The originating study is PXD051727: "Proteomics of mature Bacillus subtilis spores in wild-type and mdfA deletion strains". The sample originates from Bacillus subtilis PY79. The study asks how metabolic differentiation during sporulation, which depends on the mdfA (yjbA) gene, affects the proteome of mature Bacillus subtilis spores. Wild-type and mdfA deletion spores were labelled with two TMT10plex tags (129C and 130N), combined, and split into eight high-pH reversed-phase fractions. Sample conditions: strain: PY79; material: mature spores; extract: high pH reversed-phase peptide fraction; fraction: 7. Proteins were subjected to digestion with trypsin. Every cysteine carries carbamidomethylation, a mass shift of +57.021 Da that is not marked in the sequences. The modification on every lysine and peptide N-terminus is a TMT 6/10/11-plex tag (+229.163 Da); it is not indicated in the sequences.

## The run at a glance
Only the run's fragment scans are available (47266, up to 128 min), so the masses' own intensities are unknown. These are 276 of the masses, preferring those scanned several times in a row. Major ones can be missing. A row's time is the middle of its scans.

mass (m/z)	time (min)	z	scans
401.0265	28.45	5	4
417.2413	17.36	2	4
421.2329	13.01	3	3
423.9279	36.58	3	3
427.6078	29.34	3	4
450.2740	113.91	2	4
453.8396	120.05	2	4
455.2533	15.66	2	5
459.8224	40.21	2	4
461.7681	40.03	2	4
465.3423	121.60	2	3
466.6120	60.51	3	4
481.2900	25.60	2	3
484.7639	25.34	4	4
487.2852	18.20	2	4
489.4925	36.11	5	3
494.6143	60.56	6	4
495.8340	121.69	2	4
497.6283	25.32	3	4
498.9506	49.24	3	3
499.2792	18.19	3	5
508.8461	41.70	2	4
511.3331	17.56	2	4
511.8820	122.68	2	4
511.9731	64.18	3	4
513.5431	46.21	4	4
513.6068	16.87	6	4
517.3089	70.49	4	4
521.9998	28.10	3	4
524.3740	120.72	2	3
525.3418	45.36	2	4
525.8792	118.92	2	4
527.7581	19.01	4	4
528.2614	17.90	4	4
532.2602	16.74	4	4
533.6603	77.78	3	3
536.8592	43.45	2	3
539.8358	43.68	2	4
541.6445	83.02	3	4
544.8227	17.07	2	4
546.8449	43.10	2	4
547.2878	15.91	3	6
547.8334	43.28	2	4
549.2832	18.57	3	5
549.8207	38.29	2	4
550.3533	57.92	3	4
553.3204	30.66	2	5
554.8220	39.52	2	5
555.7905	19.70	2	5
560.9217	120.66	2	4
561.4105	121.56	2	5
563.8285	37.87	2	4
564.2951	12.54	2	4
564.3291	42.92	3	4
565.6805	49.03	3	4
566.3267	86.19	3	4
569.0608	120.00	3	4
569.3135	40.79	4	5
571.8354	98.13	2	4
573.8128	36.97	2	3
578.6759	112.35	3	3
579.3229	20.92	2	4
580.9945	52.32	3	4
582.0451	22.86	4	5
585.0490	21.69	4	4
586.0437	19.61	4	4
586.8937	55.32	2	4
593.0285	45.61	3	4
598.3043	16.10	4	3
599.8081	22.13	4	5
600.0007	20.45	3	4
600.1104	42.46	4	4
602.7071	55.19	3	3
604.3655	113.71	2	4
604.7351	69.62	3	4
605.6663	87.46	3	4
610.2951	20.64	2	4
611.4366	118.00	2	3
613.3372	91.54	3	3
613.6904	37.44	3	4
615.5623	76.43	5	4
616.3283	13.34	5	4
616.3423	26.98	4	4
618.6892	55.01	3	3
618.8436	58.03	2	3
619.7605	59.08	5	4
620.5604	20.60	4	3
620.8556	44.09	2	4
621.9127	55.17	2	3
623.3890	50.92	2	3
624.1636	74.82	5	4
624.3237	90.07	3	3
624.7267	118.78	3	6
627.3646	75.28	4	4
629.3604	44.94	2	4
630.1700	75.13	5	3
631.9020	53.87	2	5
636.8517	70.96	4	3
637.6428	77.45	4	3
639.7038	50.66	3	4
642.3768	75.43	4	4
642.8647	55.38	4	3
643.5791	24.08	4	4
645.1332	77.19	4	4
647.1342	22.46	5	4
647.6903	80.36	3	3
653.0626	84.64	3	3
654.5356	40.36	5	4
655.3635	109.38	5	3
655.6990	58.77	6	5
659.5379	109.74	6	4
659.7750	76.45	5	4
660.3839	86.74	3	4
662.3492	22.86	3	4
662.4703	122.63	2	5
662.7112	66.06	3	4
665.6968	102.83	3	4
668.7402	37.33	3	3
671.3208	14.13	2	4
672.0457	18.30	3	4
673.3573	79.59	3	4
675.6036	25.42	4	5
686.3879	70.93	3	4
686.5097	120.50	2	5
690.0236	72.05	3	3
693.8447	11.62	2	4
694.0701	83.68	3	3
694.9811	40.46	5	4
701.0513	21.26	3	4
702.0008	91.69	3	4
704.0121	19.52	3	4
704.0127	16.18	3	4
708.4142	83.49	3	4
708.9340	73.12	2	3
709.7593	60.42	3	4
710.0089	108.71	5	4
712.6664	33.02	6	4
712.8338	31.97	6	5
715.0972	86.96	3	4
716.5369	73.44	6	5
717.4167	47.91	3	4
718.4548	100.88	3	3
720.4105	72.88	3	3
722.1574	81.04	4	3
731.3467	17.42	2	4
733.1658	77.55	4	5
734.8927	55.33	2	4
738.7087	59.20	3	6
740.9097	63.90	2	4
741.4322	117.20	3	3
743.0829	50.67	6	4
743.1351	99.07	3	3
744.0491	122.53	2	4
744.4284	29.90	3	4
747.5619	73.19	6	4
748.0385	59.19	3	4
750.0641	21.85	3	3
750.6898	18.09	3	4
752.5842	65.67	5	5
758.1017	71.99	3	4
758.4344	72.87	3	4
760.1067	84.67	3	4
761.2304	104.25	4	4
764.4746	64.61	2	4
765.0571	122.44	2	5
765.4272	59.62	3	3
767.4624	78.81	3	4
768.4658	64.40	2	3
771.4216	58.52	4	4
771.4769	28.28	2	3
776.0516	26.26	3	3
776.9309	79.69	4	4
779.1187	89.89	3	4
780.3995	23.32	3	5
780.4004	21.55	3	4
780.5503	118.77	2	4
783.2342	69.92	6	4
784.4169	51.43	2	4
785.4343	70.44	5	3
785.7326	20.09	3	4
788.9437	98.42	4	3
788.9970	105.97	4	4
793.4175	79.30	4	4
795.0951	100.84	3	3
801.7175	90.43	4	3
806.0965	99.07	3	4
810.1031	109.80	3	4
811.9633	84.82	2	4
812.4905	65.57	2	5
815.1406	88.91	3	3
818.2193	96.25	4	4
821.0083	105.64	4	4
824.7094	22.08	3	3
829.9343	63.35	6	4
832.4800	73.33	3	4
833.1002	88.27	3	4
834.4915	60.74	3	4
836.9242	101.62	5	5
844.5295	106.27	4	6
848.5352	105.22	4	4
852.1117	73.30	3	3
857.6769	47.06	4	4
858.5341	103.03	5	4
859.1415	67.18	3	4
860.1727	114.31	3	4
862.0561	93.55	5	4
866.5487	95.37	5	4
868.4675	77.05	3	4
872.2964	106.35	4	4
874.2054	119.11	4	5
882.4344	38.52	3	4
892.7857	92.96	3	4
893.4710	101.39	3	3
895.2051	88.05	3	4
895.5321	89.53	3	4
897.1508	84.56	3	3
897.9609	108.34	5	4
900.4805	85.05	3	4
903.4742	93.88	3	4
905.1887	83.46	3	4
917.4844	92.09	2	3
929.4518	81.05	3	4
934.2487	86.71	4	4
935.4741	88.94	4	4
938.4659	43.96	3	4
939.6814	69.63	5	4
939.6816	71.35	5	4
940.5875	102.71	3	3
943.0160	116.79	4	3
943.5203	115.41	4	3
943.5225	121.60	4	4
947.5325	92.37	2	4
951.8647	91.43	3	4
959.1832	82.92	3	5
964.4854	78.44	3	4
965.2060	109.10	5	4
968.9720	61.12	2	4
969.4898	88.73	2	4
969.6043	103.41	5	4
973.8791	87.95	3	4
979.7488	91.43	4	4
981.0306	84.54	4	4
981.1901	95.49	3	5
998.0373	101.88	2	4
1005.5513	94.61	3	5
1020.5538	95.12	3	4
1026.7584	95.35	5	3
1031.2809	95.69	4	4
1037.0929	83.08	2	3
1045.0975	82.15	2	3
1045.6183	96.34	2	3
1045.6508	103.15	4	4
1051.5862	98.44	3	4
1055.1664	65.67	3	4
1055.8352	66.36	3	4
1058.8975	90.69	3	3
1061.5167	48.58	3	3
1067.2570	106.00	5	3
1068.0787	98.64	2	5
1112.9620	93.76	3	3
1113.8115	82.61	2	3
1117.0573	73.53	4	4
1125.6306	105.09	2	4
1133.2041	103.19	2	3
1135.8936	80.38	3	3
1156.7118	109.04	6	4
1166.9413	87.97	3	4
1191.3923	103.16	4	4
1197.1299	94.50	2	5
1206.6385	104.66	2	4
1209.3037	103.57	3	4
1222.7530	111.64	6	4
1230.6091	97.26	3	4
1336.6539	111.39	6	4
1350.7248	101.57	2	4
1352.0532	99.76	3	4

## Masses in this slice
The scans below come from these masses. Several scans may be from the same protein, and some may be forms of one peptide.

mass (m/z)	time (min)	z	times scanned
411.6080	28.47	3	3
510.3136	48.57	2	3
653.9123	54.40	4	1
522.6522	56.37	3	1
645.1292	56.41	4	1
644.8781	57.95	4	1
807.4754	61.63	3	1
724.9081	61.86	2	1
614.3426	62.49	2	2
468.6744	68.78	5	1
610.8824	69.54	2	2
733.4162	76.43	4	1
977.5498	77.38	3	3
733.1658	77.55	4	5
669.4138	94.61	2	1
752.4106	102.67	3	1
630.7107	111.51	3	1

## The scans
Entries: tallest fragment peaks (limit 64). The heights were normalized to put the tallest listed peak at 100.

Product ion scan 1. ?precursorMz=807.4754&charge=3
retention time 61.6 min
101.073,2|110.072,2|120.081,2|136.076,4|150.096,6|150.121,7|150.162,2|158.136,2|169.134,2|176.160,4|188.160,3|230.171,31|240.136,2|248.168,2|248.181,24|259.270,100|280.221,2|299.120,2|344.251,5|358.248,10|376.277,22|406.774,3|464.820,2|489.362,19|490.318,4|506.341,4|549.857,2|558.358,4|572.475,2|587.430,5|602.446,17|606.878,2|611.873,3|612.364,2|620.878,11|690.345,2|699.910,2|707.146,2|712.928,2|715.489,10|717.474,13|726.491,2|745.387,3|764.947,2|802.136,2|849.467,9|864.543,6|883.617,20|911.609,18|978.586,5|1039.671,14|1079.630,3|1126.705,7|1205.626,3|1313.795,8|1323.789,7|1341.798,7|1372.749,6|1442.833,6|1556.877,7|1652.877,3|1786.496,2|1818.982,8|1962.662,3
Identified fragments:
376.28: y1+ +K
489.36: y2+ +L
602.45: y3+ +I
717.47: y4+ +D
864.54: y5+ +F
978.59: y6+ +N
1079.63: y7+ +T
587.43: b1+ +K
715.49: b2+ +Q
358.25: b2++
406.77: b3++ +P
911.61: b4+ +V
1039.67: b5+ +Q
1126.71: b6+ +S
620.88: b7++ +N
1341.80: b8+ +T
1442.83: b9+ +T
1556.88: b10+ +N
1818.98: b12+ +FD
611.87: b7-H2O++
612.36: b7-NH3++
1323.79: b8-H2O+
883.62: a4+
1313.80: a8+
101.07: imm. Q
120.08: imm. F
230.17: intact tag
Suggested sequence: KQPVQSNTTNFDILK (99%)

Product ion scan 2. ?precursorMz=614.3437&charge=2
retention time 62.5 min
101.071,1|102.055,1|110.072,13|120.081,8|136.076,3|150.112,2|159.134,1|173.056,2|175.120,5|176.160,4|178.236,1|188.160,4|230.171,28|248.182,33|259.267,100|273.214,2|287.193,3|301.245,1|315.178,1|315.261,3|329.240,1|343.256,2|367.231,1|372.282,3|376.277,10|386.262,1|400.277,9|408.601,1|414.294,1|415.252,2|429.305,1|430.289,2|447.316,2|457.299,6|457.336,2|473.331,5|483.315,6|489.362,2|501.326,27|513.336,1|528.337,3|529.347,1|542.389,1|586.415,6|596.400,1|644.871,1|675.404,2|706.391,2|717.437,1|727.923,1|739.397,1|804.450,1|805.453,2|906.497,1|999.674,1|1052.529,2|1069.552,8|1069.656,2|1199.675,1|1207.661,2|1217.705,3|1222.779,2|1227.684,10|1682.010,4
Identified fragments:
175.12: y1+ +R
287.19: b1+ +G
415.25: b2+ +Q
528.34: b3+ +L
675.40: b4+ +F
804.45: b5+ +E
101.07: imm. Q
102.06: imm. E
120.08: imm. F
230.17: intact tag
805.45: b5+ iso1
Suggested sequence: GQLFETFR selected as M+1 (85%)

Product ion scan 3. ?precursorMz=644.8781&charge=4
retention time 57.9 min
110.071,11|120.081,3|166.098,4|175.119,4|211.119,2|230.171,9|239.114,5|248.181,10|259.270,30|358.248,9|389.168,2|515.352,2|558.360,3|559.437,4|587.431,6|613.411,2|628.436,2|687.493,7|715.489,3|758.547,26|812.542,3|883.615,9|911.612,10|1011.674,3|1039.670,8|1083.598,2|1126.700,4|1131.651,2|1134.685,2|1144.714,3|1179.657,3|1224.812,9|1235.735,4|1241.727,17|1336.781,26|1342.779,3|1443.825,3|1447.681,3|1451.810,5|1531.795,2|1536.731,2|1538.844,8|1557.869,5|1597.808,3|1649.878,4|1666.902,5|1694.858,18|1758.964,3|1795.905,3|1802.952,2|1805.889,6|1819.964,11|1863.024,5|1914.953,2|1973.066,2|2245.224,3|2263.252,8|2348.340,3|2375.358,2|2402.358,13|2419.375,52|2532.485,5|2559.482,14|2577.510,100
Relative to scan 1, the neutral mass is about 156.08 Da heavier. Recurring here: scan 1's b1+, b2+, b2++, b4+, b5+ and b6+. Moved by the same mass: scan 1's y6+ to 1134.69 (y7+ here), y7+ to 1235.74 (y8+ here).
Identified fragments:
175.12: y1+ +R
758.55: y4+ +ILK
1134.69: y7+ +NFD
1235.74: y8+ +T
1336.78: y9+ +T
587.43: b1+ +K
715.49: b2+ +Q
358.25: b2++
812.54: b3+ +P
911.61: b4+ +V
1039.67: b5+ +Q
1126.70: b6+ +S
515.35: y2-NH3+
628.44: y3-NH3+
1973.07: y15-NH3+
559.44: a1+
687.49: a2+
883.62: a4+
1011.67: a5+
120.08: imm. F
230.17: intact tag
Suggested sequence: KQPVQSNTTNFDILKR (90%)

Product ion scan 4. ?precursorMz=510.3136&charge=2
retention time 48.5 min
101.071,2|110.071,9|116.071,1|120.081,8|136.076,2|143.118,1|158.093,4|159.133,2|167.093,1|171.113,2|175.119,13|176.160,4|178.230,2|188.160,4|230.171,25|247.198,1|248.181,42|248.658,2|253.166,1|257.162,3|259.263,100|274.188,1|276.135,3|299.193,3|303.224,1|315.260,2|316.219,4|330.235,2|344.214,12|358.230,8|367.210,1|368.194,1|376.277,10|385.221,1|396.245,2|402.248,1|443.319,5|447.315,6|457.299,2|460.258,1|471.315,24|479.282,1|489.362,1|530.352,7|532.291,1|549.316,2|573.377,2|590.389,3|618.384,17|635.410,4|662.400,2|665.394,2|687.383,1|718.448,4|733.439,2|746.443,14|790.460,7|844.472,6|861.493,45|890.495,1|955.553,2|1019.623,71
Identified fragments:
175.12: y1+ +R
274.19: y2+ +V
402.25: y3+ +Q
549.32: y4+ +F
662.40: y5+ +I
733.44: y6+ +A
358.23: b2+ +GA
471.32: b3+ +I
618.38: b4+ +F
746.44: b5+ +Q
158.09: y1-NH3+
257.16: y2-NH3+
385.22: y3-NH3+
532.29: y4-NH3+
330.24: a2+
443.32: a3+
590.39: a4+
718.45: a5+
1019.62: precursor+
460.26: internal AIFQ
101.07: imm. Q
120.08: imm. F
230.17: intact tag
Suggested sequence: GAIFQVR (99%)

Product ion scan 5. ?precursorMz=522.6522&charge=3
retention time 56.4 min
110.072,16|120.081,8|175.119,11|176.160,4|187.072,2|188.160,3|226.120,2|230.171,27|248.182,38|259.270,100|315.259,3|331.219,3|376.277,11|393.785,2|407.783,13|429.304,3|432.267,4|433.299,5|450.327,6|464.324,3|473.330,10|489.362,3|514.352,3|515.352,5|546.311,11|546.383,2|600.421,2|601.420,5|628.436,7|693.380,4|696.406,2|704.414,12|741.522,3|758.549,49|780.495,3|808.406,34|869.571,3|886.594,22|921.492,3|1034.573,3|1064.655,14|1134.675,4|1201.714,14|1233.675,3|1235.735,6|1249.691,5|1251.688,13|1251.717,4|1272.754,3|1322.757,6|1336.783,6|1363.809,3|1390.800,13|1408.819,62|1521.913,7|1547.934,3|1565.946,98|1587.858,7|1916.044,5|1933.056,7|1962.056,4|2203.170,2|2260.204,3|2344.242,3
Compared with scan 3, this peptide measures about 1010.55 Da lighter. The peaks in common include that scan's y1+, y4+ and y8+.
Identified fragments:
175.12: y1+ +R
758.55: y4+ +ILK
1235.74: y8+
331.22: b1+ +T
432.27: b2+ +T
546.31: b3+ +N
693.38: b4+ +F
808.41: b5+ +D
921.49: b6+ +I
1034.57: b7+ +L
515.35: y2-NH3+
628.44: y3-NH3+
741.52: y4-NH3+
1565.95: precursor+
120.08: imm. F
230.17: intact tag
Suggested sequence: TTNFDILKR (99%)

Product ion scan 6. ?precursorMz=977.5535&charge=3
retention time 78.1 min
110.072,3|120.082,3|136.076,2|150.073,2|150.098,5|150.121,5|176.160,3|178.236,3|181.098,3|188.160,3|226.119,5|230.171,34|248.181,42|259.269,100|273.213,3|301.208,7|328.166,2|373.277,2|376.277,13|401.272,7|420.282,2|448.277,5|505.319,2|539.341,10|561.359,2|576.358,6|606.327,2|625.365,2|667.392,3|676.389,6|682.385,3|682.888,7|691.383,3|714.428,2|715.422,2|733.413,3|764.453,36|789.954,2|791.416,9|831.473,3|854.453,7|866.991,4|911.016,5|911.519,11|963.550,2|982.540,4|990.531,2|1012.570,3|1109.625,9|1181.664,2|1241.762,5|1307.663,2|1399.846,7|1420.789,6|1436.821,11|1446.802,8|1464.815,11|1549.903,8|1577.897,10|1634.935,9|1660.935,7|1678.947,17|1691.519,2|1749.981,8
Identified fragments:
376.28: y1+ +K
539.34: y2+ +Y
764.45: y4+ +PQ
911.52: y5+ +F
1012.57: y6+ +T
1109.63: y7+ +P
733.41: y11++
301.21: b1+ +A
448.28: b2+ +F
561.36: b3+ +L
676.39: b4+ +N(deam)
791.42: b5+ +D
625.37: b7++ +KT
682.39: b8++ +N
1464.82: b9+ +T
1577.90: b10+ +I
1678.95: b11+ +T
1749.98: b12+ +A
911.02: b13++ +A
1446.80: b9-H2O+
1660.94: b11-H2O+
273.21: a1+
420.28: a2+
1436.82: a9+
1549.90: a10+
120.08: imm. F
136.08: imm. Y
230.17: intact tag
682.89: b8++ iso1
Suggested sequence: AFLN(deam)DKTNTITAAPTFPQYK selected as M+1 (90%)

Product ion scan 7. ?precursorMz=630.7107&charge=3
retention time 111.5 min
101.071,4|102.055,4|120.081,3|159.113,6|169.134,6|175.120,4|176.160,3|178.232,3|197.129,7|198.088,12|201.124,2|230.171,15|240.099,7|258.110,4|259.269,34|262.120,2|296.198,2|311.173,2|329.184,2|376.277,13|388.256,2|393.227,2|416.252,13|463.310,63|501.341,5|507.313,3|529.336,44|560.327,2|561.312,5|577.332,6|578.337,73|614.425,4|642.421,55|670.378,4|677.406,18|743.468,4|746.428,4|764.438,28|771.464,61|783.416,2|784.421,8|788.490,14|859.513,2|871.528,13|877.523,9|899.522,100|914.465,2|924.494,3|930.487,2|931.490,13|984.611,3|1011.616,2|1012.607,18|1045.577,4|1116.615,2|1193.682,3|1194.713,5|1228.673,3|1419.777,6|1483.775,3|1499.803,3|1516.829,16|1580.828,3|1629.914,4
Identified fragments:
376.28: y1+ +K
463.31: y2+ +S
578.34: y3+ +N(deam)
677.41: y4+ +V
764.44: y5+ +S
877.52: y6+ +L
416.25: b1+ +W
529.34: b2+ +L
642.42: b3+ +I
771.46: b4+ +E
899.52: b5+ +Q
1012.61: b6+ +I
560.33: y3-H2O+
561.31: y3-NH3+
746.43: y5-H2O+
859.51: y6-H2O+
1194.71: b8-H2O+
388.26: a1+
501.34: a2+
614.43: a3+
743.47: a4+
871.53: a5+
984.61: a6+
201.12: internal LS
240.10: internal EQ-H2O
258.11: internal EQ
101.07: imm. Q
102.06: imm. E
230.17: intact tag
Suggested sequence: WLIEQILSVN(deam)SK selected as M+1 (90%)

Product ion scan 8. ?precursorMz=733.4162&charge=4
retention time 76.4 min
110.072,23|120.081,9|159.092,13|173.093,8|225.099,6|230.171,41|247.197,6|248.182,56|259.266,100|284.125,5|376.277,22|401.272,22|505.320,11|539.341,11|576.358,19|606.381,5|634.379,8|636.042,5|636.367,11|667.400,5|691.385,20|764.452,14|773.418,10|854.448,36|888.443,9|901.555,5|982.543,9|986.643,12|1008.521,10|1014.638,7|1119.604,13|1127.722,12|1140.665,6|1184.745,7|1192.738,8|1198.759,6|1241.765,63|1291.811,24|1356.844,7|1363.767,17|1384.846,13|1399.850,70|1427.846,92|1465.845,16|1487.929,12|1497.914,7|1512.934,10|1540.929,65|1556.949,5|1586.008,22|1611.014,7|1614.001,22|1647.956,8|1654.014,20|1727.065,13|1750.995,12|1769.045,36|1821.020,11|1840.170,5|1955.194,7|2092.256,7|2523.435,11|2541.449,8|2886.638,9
Identified fragments:
376.28: y1+ +K
539.34: y2+ +Y
667.40: y3+ +Q
764.45: y4+ +P
1363.77: b8+
1821.02: b13+
1119.60: y16-NH3++
120.08: imm. F
230.17: intact tag
Suggested sequence: AFLNDKTN(deam)TITAAPTFPQYK selected as M+1 (40%); AFLN(deam)DKTNTITAAPTFPQYK selected as M+1 (35%)

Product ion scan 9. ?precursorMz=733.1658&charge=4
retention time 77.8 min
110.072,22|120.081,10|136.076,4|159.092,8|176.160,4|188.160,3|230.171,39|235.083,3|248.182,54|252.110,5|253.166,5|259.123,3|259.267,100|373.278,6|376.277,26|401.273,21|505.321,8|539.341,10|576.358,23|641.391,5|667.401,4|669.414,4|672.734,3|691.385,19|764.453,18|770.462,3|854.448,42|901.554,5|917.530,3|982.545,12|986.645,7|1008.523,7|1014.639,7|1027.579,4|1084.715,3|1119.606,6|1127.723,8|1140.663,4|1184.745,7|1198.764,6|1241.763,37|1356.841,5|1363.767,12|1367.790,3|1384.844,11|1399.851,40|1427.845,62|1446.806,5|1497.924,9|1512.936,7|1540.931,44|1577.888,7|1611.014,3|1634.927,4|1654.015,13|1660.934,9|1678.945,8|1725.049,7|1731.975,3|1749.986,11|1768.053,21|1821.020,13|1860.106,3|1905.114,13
Identified fragments:
376.28: y1+ +K
539.34: y2+ +Y
667.40: y3+ +Q
764.45: y4+ +P
1363.77: b8+
1577.89: b10+ +TI
1678.95: b11+ +T
1749.99: b12+ +A
1821.02: b13+ +A
1119.61: y16-NH3++
1446.81: b9-H2O+
1660.93: b11-H2O+
1731.98: b12-H2O+
120.08: imm. F
136.08: imm. Y
230.17: intact tag
Suggested sequence: AFLNDKTN(deam)TITAAPTFPQYK (45%); AFLN(deam)DKTNTITAAPTFPQYK (40%)

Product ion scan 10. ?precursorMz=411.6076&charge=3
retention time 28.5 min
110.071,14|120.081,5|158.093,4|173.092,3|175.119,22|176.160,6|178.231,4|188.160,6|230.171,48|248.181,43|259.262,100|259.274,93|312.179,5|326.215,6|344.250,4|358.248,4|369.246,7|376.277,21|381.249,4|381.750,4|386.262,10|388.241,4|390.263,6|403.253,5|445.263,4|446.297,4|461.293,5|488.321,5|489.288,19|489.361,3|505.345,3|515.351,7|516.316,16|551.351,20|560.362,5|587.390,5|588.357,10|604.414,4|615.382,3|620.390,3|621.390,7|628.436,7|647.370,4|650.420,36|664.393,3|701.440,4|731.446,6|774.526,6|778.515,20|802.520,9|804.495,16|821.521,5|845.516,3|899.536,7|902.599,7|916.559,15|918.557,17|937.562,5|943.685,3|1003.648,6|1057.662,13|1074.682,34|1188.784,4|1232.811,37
Identified fragments:
175.12: y1+ +R
902.60: y6+
388.24: b2+ +TG
489.29: b3+ +T
588.36: b4+ +V
701.44: b5+ +L
158.09: y1-NH3+
515.35: y2-NH3+
628.44: y3-NH3+
461.29: a3+
560.36: a4+
1232.81: precursor+
230.17: intact tag
Suggested sequence: TGTVLKR (90%)

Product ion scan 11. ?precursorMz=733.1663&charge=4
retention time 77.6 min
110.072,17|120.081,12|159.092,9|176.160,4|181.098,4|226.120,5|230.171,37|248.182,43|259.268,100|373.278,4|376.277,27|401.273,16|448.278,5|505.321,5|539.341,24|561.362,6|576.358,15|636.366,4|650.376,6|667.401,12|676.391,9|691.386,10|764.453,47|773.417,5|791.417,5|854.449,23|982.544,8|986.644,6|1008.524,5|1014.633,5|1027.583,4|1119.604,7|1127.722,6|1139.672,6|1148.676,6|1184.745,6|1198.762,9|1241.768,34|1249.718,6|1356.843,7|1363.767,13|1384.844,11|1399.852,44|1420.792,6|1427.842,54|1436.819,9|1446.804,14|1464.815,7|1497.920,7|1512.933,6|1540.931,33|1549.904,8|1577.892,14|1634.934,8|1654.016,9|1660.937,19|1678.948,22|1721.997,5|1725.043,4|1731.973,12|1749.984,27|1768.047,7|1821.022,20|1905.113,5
Identified fragments:
376.28: y1+ +K
539.34: y2+ +Y
667.40: y3+ +Q
764.45: y4+ +P
448.28: b2+ +AF
561.36: b3+ +L
676.39: b4+ +N(deam)
791.42: b5+ +D
1148.68: b6+ +K
1249.72: b7+ +T
1363.77: b8+ +N
1464.82: b9+ +T
1577.89: b10+ +I
1678.95: b11+ +T
1749.98: b12+ +A
1821.02: b13+ +A
650.38: y3-NH3+
1446.80: b9-H2O+
1660.94: b11-H2O+
1731.97: b12-H2O+
1436.82: a9+
1549.90: a10+
1722.00: a12+
120.08: imm. F
230.17: intact tag
Suggested sequence: AFLN(deam)DKTNTITAAPTFPQYK (99%)

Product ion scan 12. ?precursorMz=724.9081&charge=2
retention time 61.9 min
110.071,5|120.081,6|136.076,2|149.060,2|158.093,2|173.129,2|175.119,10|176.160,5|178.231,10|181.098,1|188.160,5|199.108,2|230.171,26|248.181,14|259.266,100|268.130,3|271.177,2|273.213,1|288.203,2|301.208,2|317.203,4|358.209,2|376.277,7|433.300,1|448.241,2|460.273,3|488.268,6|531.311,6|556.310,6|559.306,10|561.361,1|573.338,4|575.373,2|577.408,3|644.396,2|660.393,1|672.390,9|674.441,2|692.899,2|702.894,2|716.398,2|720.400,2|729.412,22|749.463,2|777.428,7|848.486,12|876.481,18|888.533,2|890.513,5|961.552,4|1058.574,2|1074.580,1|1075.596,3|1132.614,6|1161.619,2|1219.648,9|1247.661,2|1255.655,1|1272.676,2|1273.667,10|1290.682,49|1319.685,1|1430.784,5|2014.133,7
Identified fragments:
175.12: y1+ +R
288.20: y2+ +L
573.34: y5+ +PTS
720.40: y6+ +F
777.43: y7+ +G
890.51: y8+ +L
961.55: y9+ +A
1075.60: y10+ +N
1132.61: y11+ +G
317.20: b1+ +S
488.27: b3+ +GN
559.31: b4+ +A
672.39: b5+ +L
729.41: b6+ +G
876.48: b7+ +F
1074.58: b9+ +PT
1161.62: b10+ +S
158.09: y1-NH3+
271.18: y2-NH3+
358.21: y3-NH3+
556.31: y5-NH3+
1058.57: y10-NH3+
460.27: a3+
531.31: a4+
644.40: a5+
848.49: a7+
716.40: precursor-NH3++
120.08: imm. F
230.17: intact tag
Suggested sequence: SGNALGFPTSLR (99%)

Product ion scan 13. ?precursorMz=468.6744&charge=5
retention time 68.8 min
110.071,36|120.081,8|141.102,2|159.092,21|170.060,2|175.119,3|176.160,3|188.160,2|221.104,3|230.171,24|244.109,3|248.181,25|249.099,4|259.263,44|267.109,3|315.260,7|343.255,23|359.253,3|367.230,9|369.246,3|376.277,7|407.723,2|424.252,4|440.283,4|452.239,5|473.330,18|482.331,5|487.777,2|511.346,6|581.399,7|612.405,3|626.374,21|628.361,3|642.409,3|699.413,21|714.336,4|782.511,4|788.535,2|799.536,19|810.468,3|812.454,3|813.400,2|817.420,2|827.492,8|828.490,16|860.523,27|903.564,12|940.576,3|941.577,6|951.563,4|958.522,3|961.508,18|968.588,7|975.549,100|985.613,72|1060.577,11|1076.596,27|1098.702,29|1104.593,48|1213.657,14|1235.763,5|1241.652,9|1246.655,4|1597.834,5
Identified fragments:
376.28: y1+ +K
473.33: y2+ +P
799.54: y5+ +GIR
985.61: y6+ +W
1098.70: y7+ +I
1235.76: y8+ +H
860.52: b5+
975.55: b6+ +D
1104.59: b7+ +E
1241.65: b8+ +H
1597.83: b11+ +IWG
359.25: y1-NH3+
612.41: y3-NH3+
782.51: y5-NH3+
968.59: y6-NH3+
482.33: b2-NH3+
581.40: b3-NH3+
958.52: b6-NH3+
1076.60: a7+
1213.66: a8+
244.11: internal WG
249.10: internal EH-H2O
267.11: internal EH
110.07: imm. H
120.08: imm. F
159.09: imm. W
230.17: intact tag
Suggested sequence: RLVFDDEHIWGIRPK (99%)

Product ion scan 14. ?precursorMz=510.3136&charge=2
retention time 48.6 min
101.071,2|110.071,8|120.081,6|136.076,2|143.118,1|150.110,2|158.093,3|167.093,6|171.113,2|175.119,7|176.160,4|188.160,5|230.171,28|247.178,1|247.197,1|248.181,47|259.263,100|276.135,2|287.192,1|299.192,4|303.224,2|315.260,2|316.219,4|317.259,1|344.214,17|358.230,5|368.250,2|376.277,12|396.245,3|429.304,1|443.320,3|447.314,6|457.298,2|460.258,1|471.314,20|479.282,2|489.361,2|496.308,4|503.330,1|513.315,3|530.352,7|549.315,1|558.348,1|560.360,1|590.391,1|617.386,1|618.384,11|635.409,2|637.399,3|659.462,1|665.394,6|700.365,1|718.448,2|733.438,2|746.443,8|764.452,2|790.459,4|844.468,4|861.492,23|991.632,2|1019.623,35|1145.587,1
Same precursor as scan 4 and at about the same time. The peaks in common include that scan's b2+, b3+, b4+, b5+, y1+, y4+ and y6+.
Identified fragments:
175.12: y1+ +R
549.32: y4+ +FQV
733.44: y6+ +AI
287.19: b1+ +G
358.23: b2+ +A
471.31: b3+ +I
618.38: b4+ +F
746.44: b5+ +Q
158.09: y1-NH3+
443.32: a3+
590.39: a4+
718.45: a5+
1019.62: precursor+
101.07: imm. Q
120.08: imm. F
230.17: intact tag
Suggested sequence: GAIFQVR (99%)

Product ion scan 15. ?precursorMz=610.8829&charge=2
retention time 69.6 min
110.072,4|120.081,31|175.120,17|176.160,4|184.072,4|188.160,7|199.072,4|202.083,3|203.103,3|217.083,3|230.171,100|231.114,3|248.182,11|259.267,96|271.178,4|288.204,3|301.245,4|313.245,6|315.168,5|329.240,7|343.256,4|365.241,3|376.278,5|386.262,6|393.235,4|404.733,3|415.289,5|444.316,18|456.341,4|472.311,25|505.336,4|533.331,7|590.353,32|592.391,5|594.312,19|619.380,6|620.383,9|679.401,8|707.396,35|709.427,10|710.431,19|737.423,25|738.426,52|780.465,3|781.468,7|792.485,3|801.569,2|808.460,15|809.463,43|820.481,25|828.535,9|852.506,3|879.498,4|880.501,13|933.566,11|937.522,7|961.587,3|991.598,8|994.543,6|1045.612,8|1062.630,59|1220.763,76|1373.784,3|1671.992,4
Identified fragments:
175.12: y1+ +R
288.20: y2+ +L
828.54: y7+
393.24: b1+ +Y
594.31: b3+ +SN
707.40: b4+ +L
820.48: b5+ +I
933.57: b6+ +I
271.18: y2-NH3+
365.24: a1+
679.40: a4+
792.49: a5+
1220.76: precursor+
230.17: intact tag
Suggested sequence: YSNLIILR (90%)

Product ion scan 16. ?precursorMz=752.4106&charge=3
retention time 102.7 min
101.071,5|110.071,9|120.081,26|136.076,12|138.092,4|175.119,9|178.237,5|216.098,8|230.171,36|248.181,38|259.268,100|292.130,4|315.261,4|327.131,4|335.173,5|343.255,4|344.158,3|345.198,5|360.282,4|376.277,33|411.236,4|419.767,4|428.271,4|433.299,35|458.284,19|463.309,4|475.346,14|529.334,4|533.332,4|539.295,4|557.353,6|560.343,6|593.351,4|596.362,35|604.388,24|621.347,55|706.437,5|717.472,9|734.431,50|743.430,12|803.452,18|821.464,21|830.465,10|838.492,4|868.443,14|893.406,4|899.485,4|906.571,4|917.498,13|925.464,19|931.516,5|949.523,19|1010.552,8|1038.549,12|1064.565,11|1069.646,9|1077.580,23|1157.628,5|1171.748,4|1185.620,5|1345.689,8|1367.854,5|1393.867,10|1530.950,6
Identified fragments:
376.28: y1+ +K
433.30: y2+ +G
596.36: y3+ +Y
743.43: y4+ +F
830.47: y5+ +S
917.50: y6+ +S
1064.57: y7+ +F
345.20: b1+ +D
458.28: b2+ +L
621.35: b3+ +Y
734.43: b4+ +I
821.46: b5+ +S
949.52: b6+ +Q
1077.58: b7+ +Q
899.49: y6-H2O+
803.45: b5-H2O+
931.52: b6-H2O+
593.35: a3+
706.44: a4+
216.10: internal SQ
344.16: internal SQQ
101.07: imm. Q
120.08: imm. F
136.08: imm. Y
230.17: intact tag
Suggested sequence: DLYISQQLFSSFYGK selected as M+1 (99%)

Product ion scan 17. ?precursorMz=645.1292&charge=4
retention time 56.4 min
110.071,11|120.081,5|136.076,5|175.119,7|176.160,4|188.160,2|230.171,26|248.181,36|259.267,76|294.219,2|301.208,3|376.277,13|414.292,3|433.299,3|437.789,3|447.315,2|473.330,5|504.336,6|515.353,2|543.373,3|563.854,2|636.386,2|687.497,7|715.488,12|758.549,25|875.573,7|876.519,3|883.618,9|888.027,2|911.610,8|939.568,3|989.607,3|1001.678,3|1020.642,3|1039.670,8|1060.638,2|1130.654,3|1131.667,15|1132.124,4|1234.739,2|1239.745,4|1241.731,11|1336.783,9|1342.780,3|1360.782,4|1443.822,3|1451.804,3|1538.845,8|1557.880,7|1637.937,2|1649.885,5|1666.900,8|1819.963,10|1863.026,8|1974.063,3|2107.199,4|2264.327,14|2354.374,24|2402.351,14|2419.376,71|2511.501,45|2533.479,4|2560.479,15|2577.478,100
Relative to scan 3, this peptide measures about 1.00 Da heavier. The peaks in common include that scan's b2+, b4+, b5+, y1+, y4+ and y9+.
Identified fragments:
175.12: y1+ +R
758.55: y4+ +ILK
1020.64: y6+ +FD
1336.78: y9+ +TTN
1451.80: y10+ +N(deam)
1538.85: y11+ +S
1666.90: y12+ +Q
1863.03: y14+ +PV
294.22: b1++ +K
715.49: b2+ +Q
911.61: b4+ +PV
1039.67: b5+ +Q
563.85: b6++ +S
1241.73: b7+ +N(deam)
1342.78: b8+ +T
1443.82: b9+ +T
1557.88: b10+ +N
1819.96: b12+ +FD
515.35: y2-NH3+
1649.89: y12-NH3+
1974.06: y15-NH3+
687.50: a2+
883.62: a4+
120.08: imm. F
230.17: intact tag
Suggested sequence: KQPVQSN(deam)TTNFDILKR (99%)

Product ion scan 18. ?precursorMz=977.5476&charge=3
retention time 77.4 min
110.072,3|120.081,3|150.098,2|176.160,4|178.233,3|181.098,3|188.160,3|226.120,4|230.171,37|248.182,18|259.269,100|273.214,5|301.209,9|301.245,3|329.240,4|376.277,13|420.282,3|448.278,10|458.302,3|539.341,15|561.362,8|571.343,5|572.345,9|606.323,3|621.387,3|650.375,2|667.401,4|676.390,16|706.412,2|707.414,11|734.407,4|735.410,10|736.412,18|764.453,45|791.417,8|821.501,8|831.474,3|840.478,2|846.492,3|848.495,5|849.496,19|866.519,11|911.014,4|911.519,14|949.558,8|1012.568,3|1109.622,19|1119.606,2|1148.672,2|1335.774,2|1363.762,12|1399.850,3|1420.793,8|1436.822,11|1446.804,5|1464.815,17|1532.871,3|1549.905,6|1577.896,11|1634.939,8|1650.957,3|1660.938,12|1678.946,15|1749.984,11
Identified fragments:
376.28: y1+ +K
539.34: y2+ +Y
667.40: y3+ +Q
764.45: y4+ +P
911.52: y5+ +F
1012.57: y6+ +T
1109.62: y7+ +P
301.21: b1+ +A
448.28: b2+ +F
561.36: b3+ +L
676.39: b4+ +N(deam)
791.42: b5+ +D
1148.67: b6+ +K
1363.76: b8+ +TN
1464.82: b9+ +T
1577.90: b10+ +I
1678.95: b11+ +T
1749.98: b12+ +A
911.01: b13++ +A
650.38: y3-NH3+
1446.80: b9-H2O+
1660.94: b11-H2O+
273.21: a1+
420.28: a2+
1335.77: a8+
1436.82: a9+
1549.91: a10+
1650.96: a11+
226.12: internal PQ
120.08: imm. F
230.17: intact tag
Suggested sequence: AFLN(deam)DKTNTITAAPTFPQYK selected as M+1 (90%)

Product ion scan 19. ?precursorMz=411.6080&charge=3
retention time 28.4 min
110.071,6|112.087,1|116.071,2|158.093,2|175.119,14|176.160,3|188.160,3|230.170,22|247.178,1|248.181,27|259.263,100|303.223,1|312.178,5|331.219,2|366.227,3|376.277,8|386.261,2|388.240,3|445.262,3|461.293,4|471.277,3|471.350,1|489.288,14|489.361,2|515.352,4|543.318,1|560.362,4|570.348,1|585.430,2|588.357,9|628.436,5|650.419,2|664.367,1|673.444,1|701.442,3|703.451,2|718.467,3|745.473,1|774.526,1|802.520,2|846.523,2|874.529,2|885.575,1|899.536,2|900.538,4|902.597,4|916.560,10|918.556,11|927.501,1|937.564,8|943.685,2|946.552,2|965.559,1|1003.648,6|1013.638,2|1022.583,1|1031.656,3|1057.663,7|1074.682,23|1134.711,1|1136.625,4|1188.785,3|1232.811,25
Same precursor as scan 10 and at about the same time. Recurring here: that scan's b2+, b3+, b4+, b5+, y1+ and y6+.
Identified fragments:
175.12: y1+ +R
902.60: y6+
331.22: b1+ +T
388.24: b2+ +G
489.29: b3+ +T
588.36: b4+ +V
701.44: b5+ +L
158.09: y1-NH3+
515.35: y2-NH3+
628.44: y3-NH3+
885.58: y6-NH3+
471.28: b3-H2O+
570.35: b4-H2O+
303.22: a1+
461.29: a3+
560.36: a4+
673.44: a5+
1232.81: precursor+
112.09: imm. R-NH3
230.17: intact tag
Suggested sequence: TGTVLKR (99%)

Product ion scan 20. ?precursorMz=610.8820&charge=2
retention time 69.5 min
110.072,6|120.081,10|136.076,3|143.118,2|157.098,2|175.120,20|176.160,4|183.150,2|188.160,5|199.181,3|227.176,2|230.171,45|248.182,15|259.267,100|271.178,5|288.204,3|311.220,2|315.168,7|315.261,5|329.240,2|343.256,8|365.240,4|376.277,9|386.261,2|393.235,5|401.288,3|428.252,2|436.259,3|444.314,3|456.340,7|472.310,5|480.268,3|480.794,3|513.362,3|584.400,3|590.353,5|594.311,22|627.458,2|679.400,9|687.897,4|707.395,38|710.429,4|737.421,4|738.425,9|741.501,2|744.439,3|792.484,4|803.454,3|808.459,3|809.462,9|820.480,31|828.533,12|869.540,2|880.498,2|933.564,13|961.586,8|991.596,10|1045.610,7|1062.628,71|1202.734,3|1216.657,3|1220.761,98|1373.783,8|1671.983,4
Same precursor as scan 15 and at about the same time. Recurring here: that scan's b1+, b3+, b4+, b5+, b6+, y1+, y2+ and y7+.
Identified fragments:
175.12: y1+ +R
288.20: y2+ +L
401.29: y3+ +I
627.46: y5+ +LI
741.50: y6+ +N
828.53: y7+ +S
393.24: b1+ +Y
480.27: b2+ +S
594.31: b3+ +N
707.40: b4+ +L
820.48: b5+ +I
933.56: b6+ +I
271.18: y2-NH3+
803.45: b5-NH3+
365.24: a1+
679.40: a4+
792.48: a5+
1220.76: precursor+
315.17: internal SNL
428.25: internal SNLI
136.08: imm. Y
230.17: intact tag
Suggested sequence: YSNLIILR (99%)

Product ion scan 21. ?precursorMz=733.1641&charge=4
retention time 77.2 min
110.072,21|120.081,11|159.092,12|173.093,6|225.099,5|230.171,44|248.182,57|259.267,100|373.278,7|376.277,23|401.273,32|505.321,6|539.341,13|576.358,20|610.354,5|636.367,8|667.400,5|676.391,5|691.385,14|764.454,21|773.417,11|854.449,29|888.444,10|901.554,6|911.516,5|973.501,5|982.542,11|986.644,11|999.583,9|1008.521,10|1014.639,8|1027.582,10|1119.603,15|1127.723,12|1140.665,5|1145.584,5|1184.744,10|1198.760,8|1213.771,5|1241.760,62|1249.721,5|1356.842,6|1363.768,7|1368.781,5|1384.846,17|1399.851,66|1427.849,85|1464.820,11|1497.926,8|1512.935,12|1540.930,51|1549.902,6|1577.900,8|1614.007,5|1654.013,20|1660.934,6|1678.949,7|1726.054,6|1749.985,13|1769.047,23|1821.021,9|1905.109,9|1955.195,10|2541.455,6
Same precursor as scan 11 and at about the same time. Shared peaks include that scan's b10+, b11+, b12+, b13+, y1+, y2+, y3+ and y4+.
Identified fragments:
376.28: y1+ +K
539.34: y2+ +Y
667.40: y3+ +Q
764.45: y4+ +P
911.52: y5+ +F
676.39: b4+
1249.72: b7+ +DKT
1363.77: b8+ +N
1464.82: b9+ +T
1577.90: b10+ +I
1678.95: b11+ +T
1749.99: b12+ +A
1821.02: b13+ +A
1660.93: b11-H2O+
1549.90: a10+
120.08: imm. F
230.17: intact tag
Suggested sequence: AFLN(deam)DKTNTITAAPTFPQYK (95%)

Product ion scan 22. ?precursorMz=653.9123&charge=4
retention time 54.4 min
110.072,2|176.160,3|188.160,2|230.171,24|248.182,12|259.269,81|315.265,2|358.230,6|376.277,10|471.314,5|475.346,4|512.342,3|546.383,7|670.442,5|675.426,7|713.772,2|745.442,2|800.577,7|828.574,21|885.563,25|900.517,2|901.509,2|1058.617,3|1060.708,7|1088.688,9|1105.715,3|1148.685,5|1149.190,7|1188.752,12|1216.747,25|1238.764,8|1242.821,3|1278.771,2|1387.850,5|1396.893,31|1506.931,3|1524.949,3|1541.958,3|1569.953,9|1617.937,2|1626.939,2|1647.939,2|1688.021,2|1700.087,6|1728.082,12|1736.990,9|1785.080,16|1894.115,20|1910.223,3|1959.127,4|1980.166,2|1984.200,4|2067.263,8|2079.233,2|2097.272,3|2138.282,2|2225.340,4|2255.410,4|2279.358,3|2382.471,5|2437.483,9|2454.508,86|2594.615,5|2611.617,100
Identified fragments:
376.28: y1+ +K
475.35: y2+ +V
546.38: y3+ +A
675.43: y4+ +E
885.56: y6+ +PI
1242.82: y7+ +K
1396.89: y9+ +PG
1524.95: y10+ +Q
1688.02: y11+ +Y
1785.08: y12+ +P
2255.41: y14+ +LK
358.23: b1+ +Q
471.31: b2+ +L
828.57: b3+ +K
1088.69: b5+ +PY
1216.75: b6+ +Q
1728.08: b9+ +PGK
2067.26: b12+ +PIE
2138.28: b13+ +A
800.58: a3+
1188.75: a6+
1700.09: a9+
512.34: internal PGK
900.52: internal PYQPGK
230.17: intact tag
Suggested sequence: QLKPYQPGKPIEAVK (99%)

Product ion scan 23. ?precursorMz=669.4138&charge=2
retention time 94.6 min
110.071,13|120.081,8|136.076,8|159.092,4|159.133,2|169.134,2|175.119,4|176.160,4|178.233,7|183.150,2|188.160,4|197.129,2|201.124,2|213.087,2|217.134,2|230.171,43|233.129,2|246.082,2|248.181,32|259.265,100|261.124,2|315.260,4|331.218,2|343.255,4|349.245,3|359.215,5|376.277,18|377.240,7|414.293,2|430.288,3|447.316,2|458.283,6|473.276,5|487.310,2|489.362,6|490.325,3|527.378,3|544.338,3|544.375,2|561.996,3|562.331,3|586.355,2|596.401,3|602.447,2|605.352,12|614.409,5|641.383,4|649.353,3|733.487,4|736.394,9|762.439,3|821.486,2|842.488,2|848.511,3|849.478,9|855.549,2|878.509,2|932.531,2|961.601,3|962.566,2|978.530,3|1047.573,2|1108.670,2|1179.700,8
Identified fragments:
376.28: y1+ +K
489.36: y2+ +I
602.45: y3+ +I
733.49: y4+ +M
848.51: y5+ +D
961.60: y6+ +L
377.24: b1+ +F
490.33: b2+ +L
605.35: b3+ +D
736.39: b4+ +M
849.48: b5+ +I
962.57: b6+ +I
349.25: a1+
821.49: a5+
120.08: imm. F
230.17: intact tag
Suggested sequence: FLDMIIK (90%); FIDMLIK (10%)

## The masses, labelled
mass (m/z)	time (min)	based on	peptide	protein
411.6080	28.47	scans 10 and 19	TGTVLKR	ylaK
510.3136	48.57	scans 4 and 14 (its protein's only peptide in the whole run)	GAIFQVR	yydK (rests on one peptide)
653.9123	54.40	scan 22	QLKPYQPGKPIEAVK	hisC
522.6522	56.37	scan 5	TTNFDILKR	gpsB
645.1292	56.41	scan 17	KQPVQSN(deam)TTNFDILKR	gpsB
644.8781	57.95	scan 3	KQPVQSNTTNFDILKR	gpsB
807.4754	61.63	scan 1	KQPVQSNTTNFDILK	gpsB
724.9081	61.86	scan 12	SGNALGFPTSLR	hisC
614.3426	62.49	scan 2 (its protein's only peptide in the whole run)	GQLFETFR selected as M+1	ppnKA (rests on one peptide)
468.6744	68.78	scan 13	RLVFDDEHIWGIRPK	ylaK
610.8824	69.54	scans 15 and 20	YSNLIILR	hisC
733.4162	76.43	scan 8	AFLNDKTN(deam)TITAAPTFPQYK selected as M+1 (only a guess)	hisC, if the peptide is right
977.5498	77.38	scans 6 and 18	AFLN(deam)DKTNTITAAPTFPQYK selected as M+1	hisC
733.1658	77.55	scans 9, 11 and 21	AFLN(deam)DKTNTITAAPTFPQYK	hisC
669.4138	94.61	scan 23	FLDMIIK	gpsB
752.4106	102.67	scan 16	DLYISQQLFSSFYGK selected as M+1	ylaK
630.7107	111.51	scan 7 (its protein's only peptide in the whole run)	WLIEQILSVN(deam)SK selected as M+1	prpC (rests on one peptide)

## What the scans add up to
- Scans 1, 3, 5, 17 and 23: 4 peptides of Cell cycle protein GpsB (gpsB, P0CI74). These scans cover residues 33-39 and 68-83 of its 98 residues.
- Scans 6, 9, 11, 12, 15, 18, 20, 21 and 22: 4 peptides of Histidinol-phosphate aminotransferase (hisC, A3F3G3). These scans cover residues 9-23, 100-119, 212-219 and 329-340 of its 360 residues. Scan 8 may belong here too.
- Scans 10, 13, 16 and 19: 3 peptides of Protein PhoH2 (ylaK, O07635). These scans cover residues 164-178 and 216-236 of its 442 residues.